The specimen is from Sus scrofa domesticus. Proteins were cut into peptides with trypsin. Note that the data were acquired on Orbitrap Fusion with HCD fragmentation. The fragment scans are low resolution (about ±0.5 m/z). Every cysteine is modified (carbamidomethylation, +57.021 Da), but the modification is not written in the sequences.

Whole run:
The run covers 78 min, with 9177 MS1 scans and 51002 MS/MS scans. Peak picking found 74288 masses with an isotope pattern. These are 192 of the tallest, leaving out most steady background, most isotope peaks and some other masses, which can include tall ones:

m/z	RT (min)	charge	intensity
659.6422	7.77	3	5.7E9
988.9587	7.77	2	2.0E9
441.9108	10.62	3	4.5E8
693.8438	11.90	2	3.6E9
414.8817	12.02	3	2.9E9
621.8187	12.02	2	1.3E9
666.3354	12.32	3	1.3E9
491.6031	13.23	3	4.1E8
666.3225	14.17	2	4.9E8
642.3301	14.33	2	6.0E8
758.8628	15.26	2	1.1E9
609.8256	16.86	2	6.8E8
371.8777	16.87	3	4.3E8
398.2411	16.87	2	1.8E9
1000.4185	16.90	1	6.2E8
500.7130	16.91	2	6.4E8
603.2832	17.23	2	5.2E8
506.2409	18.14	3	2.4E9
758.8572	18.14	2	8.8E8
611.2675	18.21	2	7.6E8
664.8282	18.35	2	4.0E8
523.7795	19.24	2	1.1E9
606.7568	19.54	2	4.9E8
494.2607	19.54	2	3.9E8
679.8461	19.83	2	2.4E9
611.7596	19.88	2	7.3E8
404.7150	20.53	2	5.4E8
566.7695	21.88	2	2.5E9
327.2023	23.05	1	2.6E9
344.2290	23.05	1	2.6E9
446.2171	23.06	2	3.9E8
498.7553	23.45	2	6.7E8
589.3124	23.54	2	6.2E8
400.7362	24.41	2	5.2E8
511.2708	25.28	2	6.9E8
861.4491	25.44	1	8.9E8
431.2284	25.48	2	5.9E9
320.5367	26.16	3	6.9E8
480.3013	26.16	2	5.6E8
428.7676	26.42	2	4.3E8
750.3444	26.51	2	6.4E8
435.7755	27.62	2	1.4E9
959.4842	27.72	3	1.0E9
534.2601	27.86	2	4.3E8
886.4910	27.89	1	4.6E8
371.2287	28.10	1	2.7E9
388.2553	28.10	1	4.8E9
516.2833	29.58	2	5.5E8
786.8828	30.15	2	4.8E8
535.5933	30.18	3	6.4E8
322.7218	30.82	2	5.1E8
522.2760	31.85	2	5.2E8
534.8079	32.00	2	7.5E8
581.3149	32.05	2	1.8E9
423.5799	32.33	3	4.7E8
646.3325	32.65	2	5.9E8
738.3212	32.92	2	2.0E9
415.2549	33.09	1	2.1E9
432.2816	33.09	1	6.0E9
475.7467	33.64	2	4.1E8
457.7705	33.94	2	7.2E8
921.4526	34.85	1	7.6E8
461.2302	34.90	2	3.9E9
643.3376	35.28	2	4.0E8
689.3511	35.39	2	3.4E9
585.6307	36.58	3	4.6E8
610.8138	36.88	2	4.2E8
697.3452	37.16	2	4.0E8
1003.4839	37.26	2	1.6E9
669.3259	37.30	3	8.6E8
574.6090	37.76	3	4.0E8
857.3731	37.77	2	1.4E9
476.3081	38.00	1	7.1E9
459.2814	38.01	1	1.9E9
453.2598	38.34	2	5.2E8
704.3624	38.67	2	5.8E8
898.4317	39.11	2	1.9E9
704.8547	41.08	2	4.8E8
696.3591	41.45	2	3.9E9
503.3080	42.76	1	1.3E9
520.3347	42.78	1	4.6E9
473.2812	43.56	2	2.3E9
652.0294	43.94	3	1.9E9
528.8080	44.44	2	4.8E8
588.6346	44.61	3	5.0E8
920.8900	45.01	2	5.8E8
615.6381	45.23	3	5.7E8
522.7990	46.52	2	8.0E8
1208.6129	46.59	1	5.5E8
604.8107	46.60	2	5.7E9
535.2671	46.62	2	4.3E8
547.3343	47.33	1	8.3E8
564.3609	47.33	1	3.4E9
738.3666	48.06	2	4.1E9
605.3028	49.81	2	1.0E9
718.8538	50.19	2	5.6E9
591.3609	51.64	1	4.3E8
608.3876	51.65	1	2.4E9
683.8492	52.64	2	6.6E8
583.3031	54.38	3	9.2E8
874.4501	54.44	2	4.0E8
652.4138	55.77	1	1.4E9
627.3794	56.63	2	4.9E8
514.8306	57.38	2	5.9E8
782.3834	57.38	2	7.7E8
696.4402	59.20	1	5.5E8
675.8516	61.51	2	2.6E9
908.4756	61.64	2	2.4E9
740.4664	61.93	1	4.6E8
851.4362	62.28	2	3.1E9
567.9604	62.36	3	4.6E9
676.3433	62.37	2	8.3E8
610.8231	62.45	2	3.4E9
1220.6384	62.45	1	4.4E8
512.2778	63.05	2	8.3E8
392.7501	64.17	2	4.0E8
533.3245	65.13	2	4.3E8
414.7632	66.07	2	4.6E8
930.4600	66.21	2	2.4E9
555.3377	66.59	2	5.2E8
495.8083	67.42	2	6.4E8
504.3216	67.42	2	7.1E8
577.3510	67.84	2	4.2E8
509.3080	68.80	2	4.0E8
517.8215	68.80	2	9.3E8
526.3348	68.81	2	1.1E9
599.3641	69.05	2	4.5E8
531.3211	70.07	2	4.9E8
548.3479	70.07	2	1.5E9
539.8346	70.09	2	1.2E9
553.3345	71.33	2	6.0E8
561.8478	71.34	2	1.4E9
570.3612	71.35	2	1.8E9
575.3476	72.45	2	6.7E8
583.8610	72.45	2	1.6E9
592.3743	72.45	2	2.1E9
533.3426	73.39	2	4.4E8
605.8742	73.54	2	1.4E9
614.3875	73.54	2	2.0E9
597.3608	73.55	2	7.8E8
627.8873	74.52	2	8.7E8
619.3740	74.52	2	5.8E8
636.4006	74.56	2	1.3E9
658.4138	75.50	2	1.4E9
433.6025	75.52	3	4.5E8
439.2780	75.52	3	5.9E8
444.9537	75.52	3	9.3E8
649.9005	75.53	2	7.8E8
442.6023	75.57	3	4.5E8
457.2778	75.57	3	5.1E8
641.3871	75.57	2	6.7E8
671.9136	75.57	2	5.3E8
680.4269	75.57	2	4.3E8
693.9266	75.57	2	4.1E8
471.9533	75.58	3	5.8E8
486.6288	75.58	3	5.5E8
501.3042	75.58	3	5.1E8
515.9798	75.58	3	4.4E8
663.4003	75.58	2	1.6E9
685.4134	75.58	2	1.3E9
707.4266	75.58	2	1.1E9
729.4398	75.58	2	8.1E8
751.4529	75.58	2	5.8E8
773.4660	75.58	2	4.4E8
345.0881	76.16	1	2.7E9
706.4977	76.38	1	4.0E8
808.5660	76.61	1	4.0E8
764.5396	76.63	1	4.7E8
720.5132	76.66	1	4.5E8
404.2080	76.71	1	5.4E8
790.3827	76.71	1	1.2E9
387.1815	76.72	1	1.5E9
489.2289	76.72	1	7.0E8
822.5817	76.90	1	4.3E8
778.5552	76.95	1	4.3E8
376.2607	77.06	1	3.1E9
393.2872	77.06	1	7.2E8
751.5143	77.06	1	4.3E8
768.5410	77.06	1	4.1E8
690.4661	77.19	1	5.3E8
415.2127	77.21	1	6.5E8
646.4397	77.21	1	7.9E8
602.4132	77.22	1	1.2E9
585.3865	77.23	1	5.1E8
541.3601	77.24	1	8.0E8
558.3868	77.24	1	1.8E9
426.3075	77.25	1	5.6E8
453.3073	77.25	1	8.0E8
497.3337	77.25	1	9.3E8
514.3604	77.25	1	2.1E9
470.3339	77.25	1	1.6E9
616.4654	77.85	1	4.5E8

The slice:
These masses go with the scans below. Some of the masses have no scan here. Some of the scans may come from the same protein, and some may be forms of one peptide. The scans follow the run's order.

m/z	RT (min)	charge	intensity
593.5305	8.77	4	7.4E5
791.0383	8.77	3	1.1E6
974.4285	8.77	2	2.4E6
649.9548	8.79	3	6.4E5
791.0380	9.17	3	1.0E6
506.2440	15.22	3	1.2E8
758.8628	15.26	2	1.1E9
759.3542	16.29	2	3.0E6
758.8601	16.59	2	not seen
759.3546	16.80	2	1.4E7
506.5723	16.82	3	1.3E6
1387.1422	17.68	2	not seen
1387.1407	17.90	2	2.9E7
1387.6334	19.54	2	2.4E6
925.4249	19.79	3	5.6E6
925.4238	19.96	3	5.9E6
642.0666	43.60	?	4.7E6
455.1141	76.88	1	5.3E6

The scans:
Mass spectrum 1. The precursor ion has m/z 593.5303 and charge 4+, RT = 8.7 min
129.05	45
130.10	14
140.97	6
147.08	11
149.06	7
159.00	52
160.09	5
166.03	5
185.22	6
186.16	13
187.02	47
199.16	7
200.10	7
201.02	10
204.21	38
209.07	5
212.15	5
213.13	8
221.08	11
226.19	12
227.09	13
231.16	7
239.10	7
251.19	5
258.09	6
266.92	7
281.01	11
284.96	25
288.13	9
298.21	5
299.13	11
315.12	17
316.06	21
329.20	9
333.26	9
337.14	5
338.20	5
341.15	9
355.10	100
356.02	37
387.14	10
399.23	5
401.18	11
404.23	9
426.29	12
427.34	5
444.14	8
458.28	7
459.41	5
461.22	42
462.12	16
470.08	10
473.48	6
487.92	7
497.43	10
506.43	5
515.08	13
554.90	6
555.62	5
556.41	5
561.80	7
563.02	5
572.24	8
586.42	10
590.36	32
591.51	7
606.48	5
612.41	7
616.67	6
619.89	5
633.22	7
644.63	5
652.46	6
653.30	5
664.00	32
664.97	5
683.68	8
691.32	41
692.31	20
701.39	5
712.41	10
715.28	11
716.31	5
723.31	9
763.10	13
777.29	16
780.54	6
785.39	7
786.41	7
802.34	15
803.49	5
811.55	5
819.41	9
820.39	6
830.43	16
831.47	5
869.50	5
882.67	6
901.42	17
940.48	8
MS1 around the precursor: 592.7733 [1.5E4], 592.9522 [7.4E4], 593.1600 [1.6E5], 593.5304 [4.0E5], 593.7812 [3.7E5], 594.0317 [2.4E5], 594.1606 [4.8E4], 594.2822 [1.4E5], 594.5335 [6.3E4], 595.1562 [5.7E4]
Possible sequences:
#1 DAEAAKEDAPKAEPEQTEGAEGK - 99%
Explained peaks: 147.08 (y(1)) | 204.21 (y(2)) | 333.26 (y(3)) | 404.23 (y(4)) | 461.22 (y(5)) | 590.36 (y(6)) | 691.32 (y(7)) | 819.41 (y(8)) | 187.02 (b(2)) | 316.06 (b(3)) | 387.14 (b(4)) | 458.28 (b(5)) | 586.42 (b(6)) | 715.28 (b(7)) | 830.43 (b(8)) | 901.42 (b(9)) | 664.00 (b(13)^2) | 712.41 (b(14)^2) | 777.29 (b(15)^2) | 129.05 (y(1)-H2O) | 186.16 (y(2)-H2O) | 315.12 (y(3)-H2O) | 572.24 (y(6)-H2O) | 159.00 (a(2)) | 288.13 (a(3)) | 802.34 (y(8)-NH3 or a(8)) | 462.12 (y(5) M+1) | 591.51 (y(6) M+1) | 692.31 (y(7) M+1) | 716.31 (b(7) M+1) | 820.39 (y(8) M+1) | 831.47 (b(8) M+1)

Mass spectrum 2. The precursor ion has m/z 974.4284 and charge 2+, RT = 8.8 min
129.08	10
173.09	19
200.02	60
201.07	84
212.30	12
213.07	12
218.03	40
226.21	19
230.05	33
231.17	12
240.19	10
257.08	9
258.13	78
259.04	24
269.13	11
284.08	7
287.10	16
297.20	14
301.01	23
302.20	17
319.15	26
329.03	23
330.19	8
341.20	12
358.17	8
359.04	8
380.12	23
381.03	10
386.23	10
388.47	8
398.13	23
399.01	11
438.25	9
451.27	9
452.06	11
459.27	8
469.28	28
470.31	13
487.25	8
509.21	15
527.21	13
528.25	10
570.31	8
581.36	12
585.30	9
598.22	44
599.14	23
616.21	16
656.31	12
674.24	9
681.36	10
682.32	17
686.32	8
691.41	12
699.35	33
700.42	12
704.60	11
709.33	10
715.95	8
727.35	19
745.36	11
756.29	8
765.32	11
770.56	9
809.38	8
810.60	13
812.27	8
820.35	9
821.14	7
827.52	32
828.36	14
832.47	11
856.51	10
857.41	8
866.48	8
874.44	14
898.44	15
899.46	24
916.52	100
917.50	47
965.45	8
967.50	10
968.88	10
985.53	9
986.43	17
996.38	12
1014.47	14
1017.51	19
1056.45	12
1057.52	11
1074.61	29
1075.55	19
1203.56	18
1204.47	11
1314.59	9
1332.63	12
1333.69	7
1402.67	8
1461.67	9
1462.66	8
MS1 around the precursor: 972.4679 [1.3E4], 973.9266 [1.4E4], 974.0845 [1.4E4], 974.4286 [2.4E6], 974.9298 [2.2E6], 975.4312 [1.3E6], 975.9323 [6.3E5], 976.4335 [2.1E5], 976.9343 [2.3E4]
Possible sequences:
#1 AEGAGTEEEGTPKENETQA - 99%
Explained peaks: 218.03 (y(2)) | 319.15 (y(3)) | 691.41 (y(6)) | 916.52 (y(8)) | 1017.51 (y(9)) | 509.21 (y(9)^2) | 1074.61 (y(10)) | 1203.56 (y(11)) | 1332.63 (y(12)) | 1461.67 (y(13)) | 810.60 (y(15)^2) | 201.07 (b(2)) | 258.13 (b(3)) | 329.03 (b(4)) | 386.23 (b(5)) | 487.25 (b(6)) | 616.21 (b(7)) | 745.36 (b(8)) | 200.02 (y(2)-H2O) | 674.24 (y(6)-NH3) | 898.44 (y(8)-H2O) | 899.46 (y(8)-NH3) | 1314.59 (y(12)-H2O) | 240.19 (b(3)-H2O) | 469.28 (b(6)-H2O) | 598.22 (b(7)-H2O) | 727.35 (b(8)-H2O) | 1014.47 (b(11)-H2O) | 173.09 (a(2)) | 230.05 (a(3)) | 358.17 (a(5)) | 459.27 (a(6)) | 874.44 (b(9) or y(17)^2) | 965.45 (precursor-H2O^2) | 599.14 (b(7)-H2O M+1) | 917.50 (y(8) M+1) | 1075.55 (y(10) M+1) | 1204.47 (y(11) M+1) | 1333.69 (y(12) M+1) | 1462.66 (y(13) M+1)

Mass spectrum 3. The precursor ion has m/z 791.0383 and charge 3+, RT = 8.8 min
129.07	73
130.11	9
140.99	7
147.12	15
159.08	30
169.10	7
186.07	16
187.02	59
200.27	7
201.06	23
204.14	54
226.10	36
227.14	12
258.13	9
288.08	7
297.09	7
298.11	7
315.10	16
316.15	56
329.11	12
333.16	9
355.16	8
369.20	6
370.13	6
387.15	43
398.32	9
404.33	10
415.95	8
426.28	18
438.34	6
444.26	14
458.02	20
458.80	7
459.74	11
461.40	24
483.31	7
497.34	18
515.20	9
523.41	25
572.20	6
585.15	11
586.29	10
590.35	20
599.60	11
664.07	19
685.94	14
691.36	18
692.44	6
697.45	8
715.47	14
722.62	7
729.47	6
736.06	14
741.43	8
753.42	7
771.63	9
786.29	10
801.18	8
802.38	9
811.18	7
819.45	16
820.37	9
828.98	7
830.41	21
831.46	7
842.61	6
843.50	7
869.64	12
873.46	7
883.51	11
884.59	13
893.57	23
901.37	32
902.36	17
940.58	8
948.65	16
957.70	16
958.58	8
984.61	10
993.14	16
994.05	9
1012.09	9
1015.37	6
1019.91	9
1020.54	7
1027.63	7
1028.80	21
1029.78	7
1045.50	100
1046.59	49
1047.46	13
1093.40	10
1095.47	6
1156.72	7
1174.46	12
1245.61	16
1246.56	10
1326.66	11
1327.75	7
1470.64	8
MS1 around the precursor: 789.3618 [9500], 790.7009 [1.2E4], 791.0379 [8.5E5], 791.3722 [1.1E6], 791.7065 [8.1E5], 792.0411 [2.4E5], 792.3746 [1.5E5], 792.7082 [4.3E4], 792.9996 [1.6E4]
The same neutral mass as scan 1, at another charge and at about the same time. The peaks in common include that scan's b(13)^2, y(1), y(2), y(3), y(4), y(5), y(7) and y(8).
Possible sequences:
#1 DAEAAKEDAPKAEPEQTEGAEGK - 99%
Explained peaks: 147.12 (y(1)) | 204.14 (y(2)) | 333.16 (y(3)) | 404.33 (y(4)) | 461.40 (y(5)) | 691.36 (y(7)) | 819.45 (y(8)) | 1045.50 (y(10)) | 523.41 (y(10)^2) | 1174.46 (y(11)) | 1245.61 (y(12)) | 1470.64 (y(14)) | 736.06 (y(14)^2) | 771.63 (y(15)^2) | 828.98 (y(16)^2) | 893.57 (y(17)^2) | 957.70 (y(18)^2) | 993.14 (y(19)^2) | 1028.80 (y(20)^2) | 1093.40 (y(21)^2) | 187.02 (b(2)) | 316.15 (b(3)) | 387.15 (b(4)) | 715.47 (b(7)) | 830.41 (b(8)) | 415.95 (b(8)^2) | 901.37 (b(9)) | 599.60 (b(12)^2) | 1326.66 (b(13)) | 664.07 (b(13)^2) | 984.61 (b(19)^2) | 129.07 (y(1)-H2O) | 444.26 (y(5)-NH3) | 572.20 (y(6)-H2O) | 884.59 (y(17)-H2O^2) | 169.10 (b(2)-H2O) | 369.20 (b(4)-H2O) | 159.08 (a(2)) | 288.08 (a(3)) | 873.46 (a(9)) | 590.35 (y(6) or b(12)-H2O^2) | 802.38 (y(8)-NH3 or a(8)) | 692.44 (y(7) M+1) | 820.37 (y(8) M+1) | 831.46 (b(8) M+1) | 902.36 (b(9) M+1) | 1046.59 (y(10) M+1) | 1246.56 (y(12) M+1) | 1327.75 (b(13) M+1)

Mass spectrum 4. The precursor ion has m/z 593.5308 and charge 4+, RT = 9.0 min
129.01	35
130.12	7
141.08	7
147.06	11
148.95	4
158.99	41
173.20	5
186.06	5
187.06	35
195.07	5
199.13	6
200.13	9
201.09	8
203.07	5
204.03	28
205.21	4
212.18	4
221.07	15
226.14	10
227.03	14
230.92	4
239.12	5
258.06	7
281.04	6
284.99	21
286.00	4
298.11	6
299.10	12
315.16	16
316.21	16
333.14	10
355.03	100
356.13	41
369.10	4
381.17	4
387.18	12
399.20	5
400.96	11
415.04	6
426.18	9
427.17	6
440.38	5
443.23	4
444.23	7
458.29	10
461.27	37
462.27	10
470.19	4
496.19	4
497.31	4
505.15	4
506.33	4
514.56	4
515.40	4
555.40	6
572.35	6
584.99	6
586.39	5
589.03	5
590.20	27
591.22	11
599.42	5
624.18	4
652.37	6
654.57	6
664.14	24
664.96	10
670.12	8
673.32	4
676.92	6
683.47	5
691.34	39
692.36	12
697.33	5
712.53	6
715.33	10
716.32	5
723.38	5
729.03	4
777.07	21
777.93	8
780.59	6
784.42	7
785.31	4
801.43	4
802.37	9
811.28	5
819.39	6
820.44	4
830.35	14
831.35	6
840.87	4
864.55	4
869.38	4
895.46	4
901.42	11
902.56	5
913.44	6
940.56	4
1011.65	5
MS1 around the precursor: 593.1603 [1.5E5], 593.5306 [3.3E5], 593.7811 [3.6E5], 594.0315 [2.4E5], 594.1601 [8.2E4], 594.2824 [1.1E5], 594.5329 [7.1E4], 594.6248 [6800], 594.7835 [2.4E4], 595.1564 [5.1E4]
The same neutral mass as scan 3, at another charge and at about the same time. The peaks in common include that scan's b(9), b(13)^2, y(1), y(2), y(3), y(5), y(7) and y(8).
Possible sequences:
#1 DAEAAKEDAPKAEPEQTEGAEGK - 99%
Explained peaks: 147.06 (y(1)) | 204.03 (y(2)) | 333.14 (y(3)) | 461.27 (y(5)) | 590.20 (y(6)) | 691.34 (y(7)) | 819.39 (y(8)) | 187.06 (b(2)) | 316.21 (b(3)) | 387.18 (b(4)) | 458.29 (b(5)) | 586.39 (b(6)) | 715.33 (b(7)) | 830.35 (b(8)) | 901.42 (b(9)) | 664.14 (b(13)^2) | 777.07 (b(15)^2) | 840.87 (b(16)^2) | 315.16 (y(3)-H2O) | 444.23 (y(5)-NH3) | 673.32 (y(7)-H2O) | 801.43 (y(8)-H2O) | 298.11 (b(3)-H2O) | 697.33 (b(7)-H2O) | 158.99 (a(2)) | 802.37 (y(8)-NH3 or a(8)) | 462.27 (y(5) M+1) | 591.22 (y(6) M+1) | 692.36 (y(7) M+1) | 716.32 (b(7) M+1) | 831.35 (b(8) M+1) | 902.56 (b(9) M+1)

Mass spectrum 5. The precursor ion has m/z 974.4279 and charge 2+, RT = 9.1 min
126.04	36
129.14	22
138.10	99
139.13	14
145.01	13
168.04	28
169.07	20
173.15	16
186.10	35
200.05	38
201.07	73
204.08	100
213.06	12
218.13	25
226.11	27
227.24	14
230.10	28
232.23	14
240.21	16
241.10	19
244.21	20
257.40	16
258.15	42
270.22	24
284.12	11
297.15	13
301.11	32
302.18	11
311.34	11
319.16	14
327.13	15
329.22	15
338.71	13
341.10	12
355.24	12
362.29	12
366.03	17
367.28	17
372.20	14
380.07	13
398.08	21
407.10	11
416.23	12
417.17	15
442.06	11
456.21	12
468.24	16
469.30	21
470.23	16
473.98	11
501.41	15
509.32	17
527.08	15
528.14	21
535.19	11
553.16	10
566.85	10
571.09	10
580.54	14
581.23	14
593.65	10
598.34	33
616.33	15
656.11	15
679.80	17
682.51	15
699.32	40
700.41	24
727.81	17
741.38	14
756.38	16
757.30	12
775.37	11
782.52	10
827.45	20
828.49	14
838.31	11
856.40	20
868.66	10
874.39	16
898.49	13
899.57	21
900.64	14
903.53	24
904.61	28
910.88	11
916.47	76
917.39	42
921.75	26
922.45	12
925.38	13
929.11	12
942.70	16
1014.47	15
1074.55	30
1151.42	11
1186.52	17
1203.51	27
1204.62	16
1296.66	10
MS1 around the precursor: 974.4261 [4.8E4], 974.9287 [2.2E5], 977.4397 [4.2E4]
The same precursor as scan 2 and at about the same time. Recurring here: that scan's b(4), b(7), y(2), y(3), y(8), y(9)^2, y(10) and y(11).
Possible sequences:
#1 AEGAGTEEEGTPKENETQA - 99%
Explained peaks: 218.13 (y(2)) | 319.16 (y(3)) | 916.47 (y(8)) | 509.32 (y(9)^2) | 1074.55 (y(10)) | 1203.51 (y(11)) | 201.07 (b(2)) | 258.15 (b(3)) | 329.22 (b(4)) | 616.33 (b(7)) | 874.39 (b(9)) | 200.05 (y(2)-H2O) | 898.49 (y(8)-H2O) | 1186.52 (y(11)-NH3) | 240.21 (b(3)-H2O) | 469.30 (b(6)-H2O) | 598.34 (b(7)-H2O) | 1014.47 (b(11)-H2O) | 173.15 (a(2)) | 230.10 (a(3)) | 301.11 (a(4) or y(3)-H2O) | 917.39 (y(8) M+1) | 1204.62 (y(11) M+1)

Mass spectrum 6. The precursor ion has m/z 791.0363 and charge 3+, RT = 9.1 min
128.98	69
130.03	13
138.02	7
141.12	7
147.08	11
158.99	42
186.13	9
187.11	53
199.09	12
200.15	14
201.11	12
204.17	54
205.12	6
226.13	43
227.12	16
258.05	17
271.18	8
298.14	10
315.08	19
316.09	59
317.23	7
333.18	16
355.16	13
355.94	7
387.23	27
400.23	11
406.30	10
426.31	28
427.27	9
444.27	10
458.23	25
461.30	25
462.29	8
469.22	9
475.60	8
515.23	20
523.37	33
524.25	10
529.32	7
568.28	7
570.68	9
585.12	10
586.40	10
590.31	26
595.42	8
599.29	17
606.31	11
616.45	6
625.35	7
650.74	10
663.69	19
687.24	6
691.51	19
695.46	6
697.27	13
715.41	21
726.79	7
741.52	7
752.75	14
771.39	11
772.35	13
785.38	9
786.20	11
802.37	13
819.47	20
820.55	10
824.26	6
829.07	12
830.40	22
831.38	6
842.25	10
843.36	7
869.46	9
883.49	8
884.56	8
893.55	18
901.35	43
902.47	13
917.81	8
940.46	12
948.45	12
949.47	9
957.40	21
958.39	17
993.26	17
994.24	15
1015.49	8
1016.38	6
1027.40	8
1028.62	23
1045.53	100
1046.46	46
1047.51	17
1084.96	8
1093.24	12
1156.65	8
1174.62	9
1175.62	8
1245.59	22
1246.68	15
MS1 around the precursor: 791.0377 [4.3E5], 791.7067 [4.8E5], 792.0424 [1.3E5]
The same neutral mass as scan 1, in a different charge state and at about the same time. Shared peaks include scan 1's b(9), y(1), y(2), y(3), y(5), y(6), y(7) and y(8).
Possible sequences:
#1 DAEAAKEDAPKAEPEQTEGAEGK - 99%
Explained peaks: 147.08 (y(1)) | 204.17 (y(2)) | 333.18 (y(3)) | 461.30 (y(5)) | 590.31 (y(6)) | 691.51 (y(7)) | 819.47 (y(8)) | 948.45 (y(9)) | 1045.53 (y(10)) | 523.37 (y(10)^2) | 1174.62 (y(11)) | 1245.59 (y(12)) | 771.39 (y(15)^2) | 829.07 (y(16)^2) | 893.55 (y(17)^2) | 957.40 (y(18)^2) | 993.26 (y(19)^2) | 1028.62 (y(20)^2) | 1093.24 (y(21)^2) | 187.11 (b(2)) | 316.09 (b(3)) | 387.23 (b(4)) | 458.23 (b(5)) | 586.40 (b(6)) | 715.41 (b(7)) | 830.40 (b(8)) | 901.35 (b(9)) | 599.29 (b(12)^2) | 186.13 (y(2)-H2O) | 444.27 (y(5)-NH3) | 298.14 (b(3)-H2O) | 568.28 (b(6)-H2O) | 802.37 (y(8)-NH3 or a(8)) | 785.38 (precursor-H2O^3) | 462.29 (y(5) M+1) | 820.55 (y(8) M+1) | 831.38 (b(8) M+1) | 902.47 (b(9) M+1) | 1046.46 (y(10) M+1) | 1175.62 (y(11) M+1) | 1246.68 (y(12) M+1)

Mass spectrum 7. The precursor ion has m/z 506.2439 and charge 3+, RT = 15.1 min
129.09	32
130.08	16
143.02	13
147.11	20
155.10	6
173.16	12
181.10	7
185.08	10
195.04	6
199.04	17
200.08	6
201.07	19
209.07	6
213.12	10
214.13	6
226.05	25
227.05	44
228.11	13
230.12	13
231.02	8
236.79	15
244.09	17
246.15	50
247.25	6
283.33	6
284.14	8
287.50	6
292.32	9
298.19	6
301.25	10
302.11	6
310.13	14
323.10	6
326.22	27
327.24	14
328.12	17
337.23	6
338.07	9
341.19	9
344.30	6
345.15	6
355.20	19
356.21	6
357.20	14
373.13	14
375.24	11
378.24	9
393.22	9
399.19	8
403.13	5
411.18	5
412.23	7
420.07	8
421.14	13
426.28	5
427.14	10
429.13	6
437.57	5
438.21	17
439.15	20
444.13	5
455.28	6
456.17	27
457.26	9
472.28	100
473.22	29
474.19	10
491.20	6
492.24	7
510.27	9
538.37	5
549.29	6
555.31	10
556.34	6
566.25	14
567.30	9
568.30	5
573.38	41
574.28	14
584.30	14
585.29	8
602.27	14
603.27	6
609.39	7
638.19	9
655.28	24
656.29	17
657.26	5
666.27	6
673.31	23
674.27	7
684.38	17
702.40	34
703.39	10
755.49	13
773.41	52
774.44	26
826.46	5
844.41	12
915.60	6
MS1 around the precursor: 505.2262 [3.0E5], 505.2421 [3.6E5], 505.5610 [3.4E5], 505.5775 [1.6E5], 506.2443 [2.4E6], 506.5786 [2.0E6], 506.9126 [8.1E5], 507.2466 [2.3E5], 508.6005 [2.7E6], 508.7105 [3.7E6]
Possible sequences:
#1 ENETQAAAETPEVK - 99%
Explained peaks: 147.11 (y(1)) | 246.15 (y(2)) | 375.24 (y(3)) | 472.28 (y(4)) | 236.79 (y(4)^2) | 573.38 (y(5)) | 702.40 (y(6)) | 773.41 (y(7)) | 844.41 (y(8)) | 915.60 (y(9)) | 244.09 (b(2)) | 373.13 (b(3)) | 602.27 (b(5)) | 673.31 (b(6)) | 129.09 (y(1)-H2O) | 357.20 (y(3)-H2O) | 455.28 (y(4)-NH3) | 555.31 (y(5)-H2O) | 684.38 (y(6)-H2O) | 826.46 (y(8)-H2O) | 226.05 (b(2)-H2O) | 227.05 (b(2)-NH3) | 456.17 (b(4)-H2O) | 655.28 (b(6)-H2O) | 457.26 (b(4)-H2O M+1) | 473.22 (y(4) M+1) | 574.28 (y(5) M+1) | 603.27 (b(5) M+1) | 674.27 (b(6) M+1) | 703.39 (y(6) M+1) | 774.44 (y(7) M+1)

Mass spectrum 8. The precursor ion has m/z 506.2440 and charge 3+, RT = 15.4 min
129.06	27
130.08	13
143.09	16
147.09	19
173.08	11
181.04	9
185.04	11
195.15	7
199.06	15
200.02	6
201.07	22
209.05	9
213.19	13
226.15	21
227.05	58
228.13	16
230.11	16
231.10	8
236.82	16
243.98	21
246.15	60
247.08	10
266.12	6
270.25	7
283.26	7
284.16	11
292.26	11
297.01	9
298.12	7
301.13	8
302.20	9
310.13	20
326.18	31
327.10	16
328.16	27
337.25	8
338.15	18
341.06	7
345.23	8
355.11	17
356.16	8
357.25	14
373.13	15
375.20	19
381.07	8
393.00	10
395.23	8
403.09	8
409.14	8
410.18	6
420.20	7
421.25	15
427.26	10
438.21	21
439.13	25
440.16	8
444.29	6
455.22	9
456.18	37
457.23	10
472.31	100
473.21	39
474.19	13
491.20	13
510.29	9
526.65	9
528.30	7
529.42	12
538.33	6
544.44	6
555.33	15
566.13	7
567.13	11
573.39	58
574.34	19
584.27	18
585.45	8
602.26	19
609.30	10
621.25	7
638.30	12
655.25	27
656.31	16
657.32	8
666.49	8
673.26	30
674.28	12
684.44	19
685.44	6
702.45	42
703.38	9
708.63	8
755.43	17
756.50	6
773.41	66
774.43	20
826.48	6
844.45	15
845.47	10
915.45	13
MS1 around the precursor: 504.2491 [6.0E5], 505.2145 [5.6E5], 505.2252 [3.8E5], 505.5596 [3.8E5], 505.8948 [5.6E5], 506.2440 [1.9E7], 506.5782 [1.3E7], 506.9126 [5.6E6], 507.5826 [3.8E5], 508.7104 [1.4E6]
Same precursor as scan 7 and at about the same time. Recurring here: scan 7's y(2), y(3), y(4), y(5), y(6), y(7), y(8) and y(9).
Possible sequences:
#1 ENETQAAAETPEVK - 99%
Explained peaks: 147.09 (y(1)) | 246.15 (y(2)) | 375.20 (y(3)) | 472.31 (y(4)) | 573.39 (y(5)) | 702.45 (y(6)) | 773.41 (y(7)) | 844.45 (y(8)) | 915.45 (y(9)) | 373.13 (b(3)) | 602.26 (b(5)) | 673.26 (b(6)) | 129.06 (y(1)-H2O) | 357.25 (y(3)-H2O) | 455.22 (y(4)-NH3) | 555.33 (y(5)-H2O) | 227.05 (b(2)-NH3) | 355.11 (b(3)-H2O) | 456.18 (b(4)-H2O) | 584.27 (b(5)-H2O) | 655.25 (b(6)-H2O) | 457.23 (b(4)-H2O M+1) | 473.21 (y(4) M+1) | 574.34 (y(5) M+1) | 585.45 (b(5)-H2O M+1) | 674.28 (b(6) M+1) | 703.38 (y(6) M+1) | 774.43 (y(7) M+1) | 845.47 (y(8) M+1)

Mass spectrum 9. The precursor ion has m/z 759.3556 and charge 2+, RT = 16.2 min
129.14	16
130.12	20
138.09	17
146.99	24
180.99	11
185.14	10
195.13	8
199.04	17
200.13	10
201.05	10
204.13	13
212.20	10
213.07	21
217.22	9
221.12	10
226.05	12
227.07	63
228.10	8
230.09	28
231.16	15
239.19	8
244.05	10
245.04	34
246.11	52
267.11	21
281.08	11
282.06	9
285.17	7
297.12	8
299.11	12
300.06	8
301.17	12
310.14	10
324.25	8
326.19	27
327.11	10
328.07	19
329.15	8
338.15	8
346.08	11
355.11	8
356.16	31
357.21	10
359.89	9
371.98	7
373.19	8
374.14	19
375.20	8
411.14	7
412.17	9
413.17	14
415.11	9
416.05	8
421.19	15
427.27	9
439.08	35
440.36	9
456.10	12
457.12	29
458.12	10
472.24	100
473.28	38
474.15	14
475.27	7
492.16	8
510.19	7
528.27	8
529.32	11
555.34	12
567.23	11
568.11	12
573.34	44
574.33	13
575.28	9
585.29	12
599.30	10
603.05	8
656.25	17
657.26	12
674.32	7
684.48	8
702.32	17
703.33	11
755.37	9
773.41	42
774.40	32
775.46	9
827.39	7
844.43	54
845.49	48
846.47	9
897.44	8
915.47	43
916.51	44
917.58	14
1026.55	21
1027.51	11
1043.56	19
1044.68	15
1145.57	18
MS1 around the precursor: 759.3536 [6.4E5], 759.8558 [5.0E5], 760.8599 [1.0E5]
Against scan 8, this peptide measures about 0.99 Da heavier. Shared peaks include that scan's y(2), y(3), y(4), y(5), y(6), y(7), y(8) and y(9).
Possible sequences:
#1 ENETQ[Deamidated]AAAETPEVK - 70%
#2 EN[Deamidated]ETQAAAETPEVK - 30%
Localization is not certain.
Explained peaks, assuming the first: 146.99 (y(1)) | 246.11 (y(2)) | 375.20 (y(3)) | 472.24 (y(4)) | 573.34 (y(5)) | 702.32 (y(6)) | 773.41 (y(7)) | 844.43 (y(8)) | 915.47 (y(9)) | 1145.57 (y(11)) | 244.05 (b(2)) | 373.19 (b(3)) | 474.15 (b(4)) | 674.32 (b(6)) | 129.14 (y(1)-H2O) | 130.12 (y(1)-NH3) | 555.34 (y(5)-H2O) | 755.37 (y(7)-H2O) | 827.39 (y(8)-NH3) | 897.44 (y(9)-H2O) | 226.05 (b(2)-H2O) | 227.07 (b(2)-NH3) | 355.11 (b(3)-H2O) | 356.16 (b(3)-NH3) | 456.10 (b(4)-H2O) | 457.12 (b(4)-NH3) | 585.29 (b(5)-H2O) | 656.25 (b(6)-H2O) | 458.12 (b(4)-NH3 M+1) | 473.28 (y(4) M+1) | 574.33 (y(5) M+1)

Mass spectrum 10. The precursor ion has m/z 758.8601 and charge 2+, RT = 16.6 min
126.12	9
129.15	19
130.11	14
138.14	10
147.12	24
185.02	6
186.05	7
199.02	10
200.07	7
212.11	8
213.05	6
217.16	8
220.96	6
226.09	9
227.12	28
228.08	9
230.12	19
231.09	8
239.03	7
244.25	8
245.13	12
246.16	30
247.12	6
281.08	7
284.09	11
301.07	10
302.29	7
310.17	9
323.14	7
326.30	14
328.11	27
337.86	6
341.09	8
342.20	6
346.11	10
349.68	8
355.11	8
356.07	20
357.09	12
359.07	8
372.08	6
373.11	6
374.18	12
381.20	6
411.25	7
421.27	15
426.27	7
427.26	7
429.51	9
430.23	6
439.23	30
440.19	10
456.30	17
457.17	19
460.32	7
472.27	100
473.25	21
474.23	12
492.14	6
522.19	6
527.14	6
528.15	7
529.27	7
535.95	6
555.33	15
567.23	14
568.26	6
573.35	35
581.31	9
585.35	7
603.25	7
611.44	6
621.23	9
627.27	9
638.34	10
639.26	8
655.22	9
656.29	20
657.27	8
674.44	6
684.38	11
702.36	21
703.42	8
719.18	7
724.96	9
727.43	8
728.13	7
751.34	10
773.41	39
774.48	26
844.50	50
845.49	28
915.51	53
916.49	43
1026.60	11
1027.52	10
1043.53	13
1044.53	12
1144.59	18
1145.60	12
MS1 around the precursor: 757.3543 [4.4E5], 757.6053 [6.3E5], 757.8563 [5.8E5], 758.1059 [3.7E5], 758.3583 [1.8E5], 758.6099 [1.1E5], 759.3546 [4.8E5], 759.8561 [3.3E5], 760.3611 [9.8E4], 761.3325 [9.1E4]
The same neutral mass as scan 7, at another charge, but 2 min later. The peaks in common include scan 7's y(1), y(2), y(4), y(5), y(6), y(7), y(8) and y(9).
Possible sequences:
#1 ENETQAAAETPEVK - 99%
Explained peaks: 147.12 (y(1)) | 246.16 (y(2)) | 472.27 (y(4)) | 573.35 (y(5)) | 702.36 (y(6)) | 773.41 (y(7)) | 844.50 (y(8)) | 915.51 (y(9)) | 1043.53 (y(10)) | 1144.59 (y(11)) | 244.25 (b(2)) | 373.11 (b(3)) | 474.23 (b(4)) | 129.15 (y(1)-H2O) | 555.33 (y(5)-H2O) | 684.38 (y(6)-H2O) | 226.09 (b(2)-H2O) | 227.12 (b(2)-NH3) | 355.11 (b(3)-H2O) | 356.07 (b(3)-NH3) | 457.17 (b(4)-NH3) | 585.35 (b(5)-NH3) | 655.22 (b(6)-H2O) | 656.29 (b(6)-NH3) | 727.43 (b(7)-NH3) | 473.25 (y(4) M+1) | 657.27 (b(6)-NH3 M+1) | 703.42 (y(6) M+1) | 845.49 (y(8) M+1) | 1145.60 (y(11) M+1)

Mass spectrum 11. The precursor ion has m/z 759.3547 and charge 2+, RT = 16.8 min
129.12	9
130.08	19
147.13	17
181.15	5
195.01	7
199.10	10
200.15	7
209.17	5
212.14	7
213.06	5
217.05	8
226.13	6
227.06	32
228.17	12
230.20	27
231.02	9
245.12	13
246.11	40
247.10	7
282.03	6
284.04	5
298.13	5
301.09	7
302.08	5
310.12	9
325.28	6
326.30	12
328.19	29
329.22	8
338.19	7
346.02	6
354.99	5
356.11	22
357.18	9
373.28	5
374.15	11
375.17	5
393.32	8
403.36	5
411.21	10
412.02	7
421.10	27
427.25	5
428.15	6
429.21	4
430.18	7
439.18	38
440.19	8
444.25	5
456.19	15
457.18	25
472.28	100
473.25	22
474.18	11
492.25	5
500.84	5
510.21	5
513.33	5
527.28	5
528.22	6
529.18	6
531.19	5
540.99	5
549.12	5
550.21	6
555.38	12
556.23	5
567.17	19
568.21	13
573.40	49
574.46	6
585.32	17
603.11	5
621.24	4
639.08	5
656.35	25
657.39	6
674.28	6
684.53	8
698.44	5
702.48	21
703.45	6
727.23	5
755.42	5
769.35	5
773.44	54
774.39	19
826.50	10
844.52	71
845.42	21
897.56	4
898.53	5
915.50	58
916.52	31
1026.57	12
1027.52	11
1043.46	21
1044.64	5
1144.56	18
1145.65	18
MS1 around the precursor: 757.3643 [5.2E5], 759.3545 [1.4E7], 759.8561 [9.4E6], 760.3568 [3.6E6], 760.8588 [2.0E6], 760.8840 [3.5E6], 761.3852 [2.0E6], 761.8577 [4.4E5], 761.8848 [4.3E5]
Against scan 8, the neutral mass is about 0.98 Da heavier. Shared peaks include scan 8's y(1), y(2), y(4), y(5), y(6), y(7), y(8) and y(9).
Possible sequences:
#1 EN[Deamidated]ETQAAAETPEVK - 85%
#2 ENETQ[Deamidated]AAAETPEVK - 10%
Localization is not certain.
Explained peaks, assuming the first: 147.13 (y(1)) | 246.11 (y(2)) | 472.28 (y(4)) | 573.40 (y(5)) | 702.48 (y(6)) | 773.44 (y(7)) | 844.52 (y(8)) | 915.50 (y(9)) | 1043.46 (y(10)) | 1144.56 (y(11)) | 245.12 (b(2)) | 374.15 (b(3)) | 674.28 (b(6)) | 129.12 (y(1)-H2O) | 130.08 (y(1)-NH3) | 555.38 (y(5)-H2O) | 755.42 (y(7)-H2O) | 897.56 (y(9)-H2O) | 898.53 (y(9)-NH3) | 1026.57 (y(10)-NH3) | 227.06 (b(2)-H2O) | 356.11 (b(3)-H2O) | 457.18 (b(4)-H2O) | 585.32 (b(5)-H2O) | 656.35 (b(6)-H2O) | 727.23 (b(7)-H2O) | 217.05 (a(2)) | 473.25 (y(4) M+1) | 574.46 (y(5) M+1) | 703.45 (y(6) M+1) | 774.39 (y(7) M+1) | 845.42 (y(8) M+1) | 916.52 (y(9) M+1) | 1044.64 (y(10) M+1)

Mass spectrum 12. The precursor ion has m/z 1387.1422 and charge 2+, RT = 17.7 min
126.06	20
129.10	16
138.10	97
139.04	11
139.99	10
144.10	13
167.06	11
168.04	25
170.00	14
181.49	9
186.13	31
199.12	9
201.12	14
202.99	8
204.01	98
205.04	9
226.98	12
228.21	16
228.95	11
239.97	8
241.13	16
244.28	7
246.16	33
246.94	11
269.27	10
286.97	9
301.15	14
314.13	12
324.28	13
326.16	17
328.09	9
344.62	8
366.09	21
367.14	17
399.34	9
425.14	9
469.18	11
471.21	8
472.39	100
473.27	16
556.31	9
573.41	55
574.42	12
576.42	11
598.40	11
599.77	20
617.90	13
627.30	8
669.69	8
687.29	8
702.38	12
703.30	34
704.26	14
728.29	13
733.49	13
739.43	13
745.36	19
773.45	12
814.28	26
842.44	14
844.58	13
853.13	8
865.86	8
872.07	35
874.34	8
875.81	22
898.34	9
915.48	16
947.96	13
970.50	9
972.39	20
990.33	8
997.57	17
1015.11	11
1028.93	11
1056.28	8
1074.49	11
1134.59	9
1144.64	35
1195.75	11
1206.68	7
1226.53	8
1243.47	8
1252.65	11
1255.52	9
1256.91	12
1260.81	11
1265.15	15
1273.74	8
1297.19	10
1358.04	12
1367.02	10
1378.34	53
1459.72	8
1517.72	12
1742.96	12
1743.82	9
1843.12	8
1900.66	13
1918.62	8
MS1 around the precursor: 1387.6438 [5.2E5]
Compared with scan 2, this peptide measures about 825.43 Da heavier. The peaks in common include scan 2's b(2) and b(8). Moved by the same mass: scan 2's y(3) to 1144.64 (y(11) here).
Possible sequences:
#1 AEGAGTEEEGTPKENETQAAAETPEVK - 99%
Explained peaks: 246.16 (y(2)) | 472.39 (y(4)) | 573.41 (y(5)) | 702.38 (y(6)) | 773.45 (y(7)) | 844.58 (y(8)) | 915.48 (y(9)) | 1144.64 (y(11)) | 1273.74 (y(12)) | 1015.11 (y(19)^2) | 201.12 (b(2)) | 745.36 (b(8)) | 874.34 (b(9)) | 865.86 (b(17)^2) | 129.10 (y(1)-H2O) | 228.21 (y(2)-H2O) | 556.31 (y(5)-NH3) | 239.97 (b(3)-H2O) | 469.18 (b(6)-H2O) | 301.15 (a(4)) | 1378.34 (precursor-H2O^2) | 473.27 (y(4) M+1) | 574.42 (y(5) M+1)

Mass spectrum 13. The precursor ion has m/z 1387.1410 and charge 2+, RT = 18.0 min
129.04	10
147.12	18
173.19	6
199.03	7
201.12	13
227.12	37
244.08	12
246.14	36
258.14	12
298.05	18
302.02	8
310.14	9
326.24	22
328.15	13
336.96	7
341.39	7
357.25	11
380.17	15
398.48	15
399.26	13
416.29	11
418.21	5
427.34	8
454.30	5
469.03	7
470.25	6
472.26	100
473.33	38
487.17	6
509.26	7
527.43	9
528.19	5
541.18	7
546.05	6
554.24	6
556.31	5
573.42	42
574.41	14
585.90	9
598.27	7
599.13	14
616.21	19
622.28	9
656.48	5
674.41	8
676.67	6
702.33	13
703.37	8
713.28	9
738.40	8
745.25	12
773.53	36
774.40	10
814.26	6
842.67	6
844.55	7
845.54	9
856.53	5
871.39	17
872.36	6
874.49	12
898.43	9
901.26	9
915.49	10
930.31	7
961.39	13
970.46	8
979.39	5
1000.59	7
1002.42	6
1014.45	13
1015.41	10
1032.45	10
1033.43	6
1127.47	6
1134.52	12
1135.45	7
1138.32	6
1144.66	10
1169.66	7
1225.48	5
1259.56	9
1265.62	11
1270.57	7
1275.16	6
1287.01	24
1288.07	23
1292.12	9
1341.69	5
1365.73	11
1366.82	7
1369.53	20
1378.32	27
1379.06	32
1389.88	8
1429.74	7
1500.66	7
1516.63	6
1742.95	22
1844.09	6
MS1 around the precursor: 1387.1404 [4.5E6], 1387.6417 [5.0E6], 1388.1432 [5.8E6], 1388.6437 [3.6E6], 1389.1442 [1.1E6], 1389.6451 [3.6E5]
Same precursor as scan 12 and at about the same time. Recurring here: that scan's y(2), y(4), y(5), y(6), y(7), y(8), y(9) and y(11).
Possible sequences:
#1 AEGAGTEEEGTPKENETQAAAETPEVK - 99%
Explained peaks: 147.12 (y(1)) | 246.14 (y(2)) | 472.26 (y(4)) | 573.42 (y(5)) | 702.33 (y(6)) | 773.53 (y(7)) | 844.55 (y(8)) | 915.49 (y(9)) | 1144.66 (y(11)) | 1516.63 (y(14)) | 871.39 (y(16)^2) | 1287.01 (y(25)^2) | 201.12 (b(2)) | 258.14 (b(3)) | 487.17 (b(6)) | 616.21 (b(7)) | 745.25 (b(8)) | 874.49 (b(9)) | 1032.45 (b(11)) | 1500.66 (b(15)) | 129.04 (y(1)-H2O) | 357.25 (y(3)-H2O) | 454.30 (y(4)-H2O) | 556.31 (y(5)-NH3) | 898.43 (y(9)-NH3) | 1127.47 (y(11)-NH3) | 598.27 (b(7)-H2O) | 1014.45 (b(11)-H2O) | 1369.53 (b(14)-NH3) | 173.19 (a(2)) | 1378.32 (precursor-H2O^2) | 1379.06 (precursor-NH3^2) | 473.33 (y(4) M+1) | 574.41 (y(5) M+1) | 703.37 (y(6) M+1) | 774.40 (y(7) M+1) | 1015.41 (b(11)-H2O M+1) | 1033.43 (b(11) M+1)

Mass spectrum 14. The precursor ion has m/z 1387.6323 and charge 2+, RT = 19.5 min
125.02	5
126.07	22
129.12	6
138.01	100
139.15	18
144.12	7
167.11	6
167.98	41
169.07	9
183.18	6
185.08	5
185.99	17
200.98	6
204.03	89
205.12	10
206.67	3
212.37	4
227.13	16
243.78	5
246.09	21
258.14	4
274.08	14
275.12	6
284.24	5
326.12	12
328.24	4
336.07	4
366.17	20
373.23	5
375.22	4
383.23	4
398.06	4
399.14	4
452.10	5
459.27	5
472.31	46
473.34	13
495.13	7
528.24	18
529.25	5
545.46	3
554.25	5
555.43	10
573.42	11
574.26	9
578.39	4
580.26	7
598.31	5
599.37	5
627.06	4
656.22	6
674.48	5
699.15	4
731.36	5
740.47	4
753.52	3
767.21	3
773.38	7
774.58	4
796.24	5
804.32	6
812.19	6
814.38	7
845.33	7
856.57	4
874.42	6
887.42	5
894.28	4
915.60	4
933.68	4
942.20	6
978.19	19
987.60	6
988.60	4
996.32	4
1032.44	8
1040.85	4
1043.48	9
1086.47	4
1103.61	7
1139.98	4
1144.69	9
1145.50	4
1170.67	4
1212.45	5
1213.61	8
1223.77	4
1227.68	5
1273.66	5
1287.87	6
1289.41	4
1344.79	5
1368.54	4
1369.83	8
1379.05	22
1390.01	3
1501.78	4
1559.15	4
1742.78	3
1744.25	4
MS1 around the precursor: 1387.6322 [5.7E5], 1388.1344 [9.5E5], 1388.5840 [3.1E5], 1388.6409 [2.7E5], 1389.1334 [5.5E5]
Compared with scan 12, the neutral mass is about 0.98 Da heavier. Recurring here: that scan's b(9), y(2), y(4), y(5), y(7), y(9), y(11) and y(12).
Possible sequences:
#1 AEGAGTEEEGTPKEN[Deamidated]ETQAAAETPEVK - 90%
Explained peaks: 246.09 (y(2)) | 375.22 (y(3)) | 472.31 (y(4)) | 573.42 (y(5)) | 773.38 (y(7)) | 915.60 (y(9)) | 1043.48 (y(10)) | 1144.69 (y(11)) | 1273.66 (y(12)) | 1742.78 (y(16)) | 1223.77 (y(23)^2) | 200.98 (b(2)) | 258.14 (b(3)) | 874.42 (b(9)) | 1032.44 (b(11)) | 1501.78 (b(15)) | 129.12 (y(1)-H2O) | 555.43 (y(5)-H2O) | 183.18 (b(2)-H2O) | 598.31 (b(7)-H2O) | 1368.54 (b(14)-H2O) | 459.27 (a(6)) | 473.34 (y(4) M+1) | 1145.50 (y(11) M+1)

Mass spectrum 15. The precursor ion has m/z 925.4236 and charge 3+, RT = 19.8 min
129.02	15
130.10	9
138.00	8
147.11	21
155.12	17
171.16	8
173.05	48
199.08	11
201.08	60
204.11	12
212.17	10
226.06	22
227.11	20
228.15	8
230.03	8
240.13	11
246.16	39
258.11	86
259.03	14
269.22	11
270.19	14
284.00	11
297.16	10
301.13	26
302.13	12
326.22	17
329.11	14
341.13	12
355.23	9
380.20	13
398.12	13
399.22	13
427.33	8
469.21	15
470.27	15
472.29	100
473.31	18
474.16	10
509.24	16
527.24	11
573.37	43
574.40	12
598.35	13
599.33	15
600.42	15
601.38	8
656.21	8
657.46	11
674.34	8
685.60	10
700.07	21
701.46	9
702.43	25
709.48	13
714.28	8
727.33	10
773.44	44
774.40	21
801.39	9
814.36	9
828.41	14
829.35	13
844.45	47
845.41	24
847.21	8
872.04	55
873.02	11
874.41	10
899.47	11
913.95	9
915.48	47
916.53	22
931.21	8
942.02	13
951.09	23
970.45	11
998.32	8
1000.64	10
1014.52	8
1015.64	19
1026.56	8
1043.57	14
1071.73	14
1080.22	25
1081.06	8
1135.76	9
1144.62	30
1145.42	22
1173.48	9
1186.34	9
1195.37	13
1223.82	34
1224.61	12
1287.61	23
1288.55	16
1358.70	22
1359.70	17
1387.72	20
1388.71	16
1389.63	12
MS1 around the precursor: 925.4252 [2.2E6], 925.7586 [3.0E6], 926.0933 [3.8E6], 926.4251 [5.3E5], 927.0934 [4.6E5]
The same neutral mass as scan 14, in a different charge state and at about the same time. Shared peaks include that scan's y(2), y(4), y(5), y(7), y(9), y(10), y(11) and y(23)^2.
Possible sequences:
#1 AEGAGTEEEGTPKEN[Deamidated]ETQAAAETPEVK - 85%
Explained peaks: 147.11 (y(1)) | 246.16 (y(2)) | 472.29 (y(4)) | 573.37 (y(5)) | 702.43 (y(6)) | 773.44 (y(7)) | 844.45 (y(8)) | 915.48 (y(9)) | 1043.57 (y(10)) | 1144.62 (y(11)) | 872.04 (y(16)^2) | 951.09 (y(18)^2) | 1015.64 (y(19)^2) | 1080.22 (y(20)^2) | 1195.37 (y(22)^2) | 1223.82 (y(23)^2) | 1287.61 (y(25)^2) | 201.08 (b(2)) | 258.11 (b(3)) | 329.11 (b(4)) | 874.41 (b(9)) | 1026.56 (y(10)-NH3) | 240.13 (b(3)-H2O) | 469.21 (b(6)-H2O) | 727.33 (b(8)-H2O) | 173.05 (a(2)) | 230.03 (a(3)) | 301.13 (a(4)) | 473.31 (y(4) M+1) | 574.40 (y(5) M+1) | 774.40 (y(7) M+1) | 845.41 (y(8) M+1) | 916.53 (y(9) M+1)

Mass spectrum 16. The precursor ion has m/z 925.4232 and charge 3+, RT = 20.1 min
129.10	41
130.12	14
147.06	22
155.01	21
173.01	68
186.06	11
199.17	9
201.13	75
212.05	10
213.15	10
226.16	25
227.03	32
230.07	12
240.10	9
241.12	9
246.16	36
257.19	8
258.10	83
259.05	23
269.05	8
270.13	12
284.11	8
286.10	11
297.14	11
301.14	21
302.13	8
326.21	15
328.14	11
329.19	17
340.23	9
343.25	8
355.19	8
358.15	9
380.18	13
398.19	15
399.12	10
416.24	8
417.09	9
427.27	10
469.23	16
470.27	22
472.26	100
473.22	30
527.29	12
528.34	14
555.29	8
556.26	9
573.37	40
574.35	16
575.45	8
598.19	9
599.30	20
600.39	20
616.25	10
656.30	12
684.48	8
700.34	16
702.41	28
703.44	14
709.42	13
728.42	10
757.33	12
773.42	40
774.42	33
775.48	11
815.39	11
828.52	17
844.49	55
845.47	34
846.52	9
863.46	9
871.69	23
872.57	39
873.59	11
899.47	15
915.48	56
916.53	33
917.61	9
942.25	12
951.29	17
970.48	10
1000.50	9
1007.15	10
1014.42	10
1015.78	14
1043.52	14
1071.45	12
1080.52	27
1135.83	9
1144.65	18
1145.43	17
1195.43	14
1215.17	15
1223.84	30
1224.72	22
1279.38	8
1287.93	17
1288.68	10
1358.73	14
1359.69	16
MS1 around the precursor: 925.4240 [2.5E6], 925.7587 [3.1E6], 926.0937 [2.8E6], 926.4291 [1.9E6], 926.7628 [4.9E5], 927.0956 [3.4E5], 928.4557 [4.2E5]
The same precursor as scan 15 and at about the same time. Shared peaks include that scan's y(7), y(8), y(9), y(10), y(18)^2, y(19)^2, y(23)^2 and y(25)^2.
Possible sequences:
#1 AEGAGTEEEGTPKEN[Deamidated]ETQAAAETPEVK - 85%
#2 AEGAGTEEEGTPKENETQ[Deamidated]AAAETPEVK - 10%
Localization is not certain.
Explained peaks, assuming the first: 147.06 (y(1)) | 246.16 (y(2)) | 472.26 (y(4)) | 573.37 (y(5)) | 702.41 (y(6)) | 773.42 (y(7)) | 844.49 (y(8)) | 915.48 (y(9)) | 1043.52 (y(10)) | 951.29 (y(18)^2) | 1015.78 (y(19)^2) | 1223.84 (y(23)^2) | 1287.93 (y(25)^2) | 201.13 (b(2)) | 258.10 (b(3)) | 329.19 (b(4)) | 616.25 (b(7)) | 129.10 (y(1)-H2O) | 555.29 (y(5)-H2O) | 556.26 (y(5)-NH3) | 240.10 (b(3)-H2O) | 469.23 (b(6)-H2O) | 1014.42 (b(11)-H2O) | 173.01 (a(2)) | 301.14 (a(4)) | 358.15 (a(5) or y(3)-NH3) | 1144.65 (y(11) or y(21)^2) | 473.22 (y(4) M+1) | 574.35 (y(5) M+1) | 703.44 (y(6) M+1) | 845.47 (y(8) M+1) | 916.53 (y(9) M+1)

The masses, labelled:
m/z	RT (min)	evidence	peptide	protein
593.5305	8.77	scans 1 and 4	DAEAAKEDAPKAEPEQTEGAEGK	BASP1
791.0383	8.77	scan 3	DAEAAKEDAPKAEPEQTEGAEGK	BASP1
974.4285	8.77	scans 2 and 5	AEGAGTEEEGTPKENETQA	BASP1
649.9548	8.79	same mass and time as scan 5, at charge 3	AEGAGTEEEGTPKENETQA	BASP1
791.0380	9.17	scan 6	DAEAAKEDAPKAEPEQTEGAEGK	BASP1
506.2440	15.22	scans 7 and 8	ENETQAAAETPEVK	BASP1
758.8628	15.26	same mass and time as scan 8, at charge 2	ENETQAAAETPEVK	BASP1
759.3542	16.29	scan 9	ENETQ[Deamidated]AAAETPEVK (site uncertain)	BASP1
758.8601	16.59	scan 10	ENETQAAAETPEVK	BASP1
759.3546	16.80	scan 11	EN[Deamidated]ETQAAAETPEVK (site uncertain)	BASP1
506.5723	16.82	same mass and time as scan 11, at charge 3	EN[Deamidated]ETQAAAETPEVK (site uncertain)	BASP1
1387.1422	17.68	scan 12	AEGAGTEEEGTPKENETQAAAETPEVK	BASP1
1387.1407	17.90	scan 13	AEGAGTEEEGTPKENETQAAAETPEVK	BASP1
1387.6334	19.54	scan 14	AEGAGTEEEGTPKEN[Deamidated]ETQAAAETPEVK	BASP1
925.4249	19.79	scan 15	AEGAGTEEEGTPKEN[Deamidated]ETQAAAETPEVK	BASP1
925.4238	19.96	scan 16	AEGAGTEEEGTPKEN[Deamidated]ETQAAAETPEVK (site uncertain)	BASP1
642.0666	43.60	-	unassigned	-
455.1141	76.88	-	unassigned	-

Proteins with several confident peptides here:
- Scans 1, 2, 3, 4, 5, 6, 7, 8, 9, 10, 11, 12, 13, 14, 15 and 16: 4 peptides of Brain abundant membrane attached signal protein 1 (BASP1, A0A8D0PSH7). These scans cover residues 26-52 and 78-100 of its 228 residues.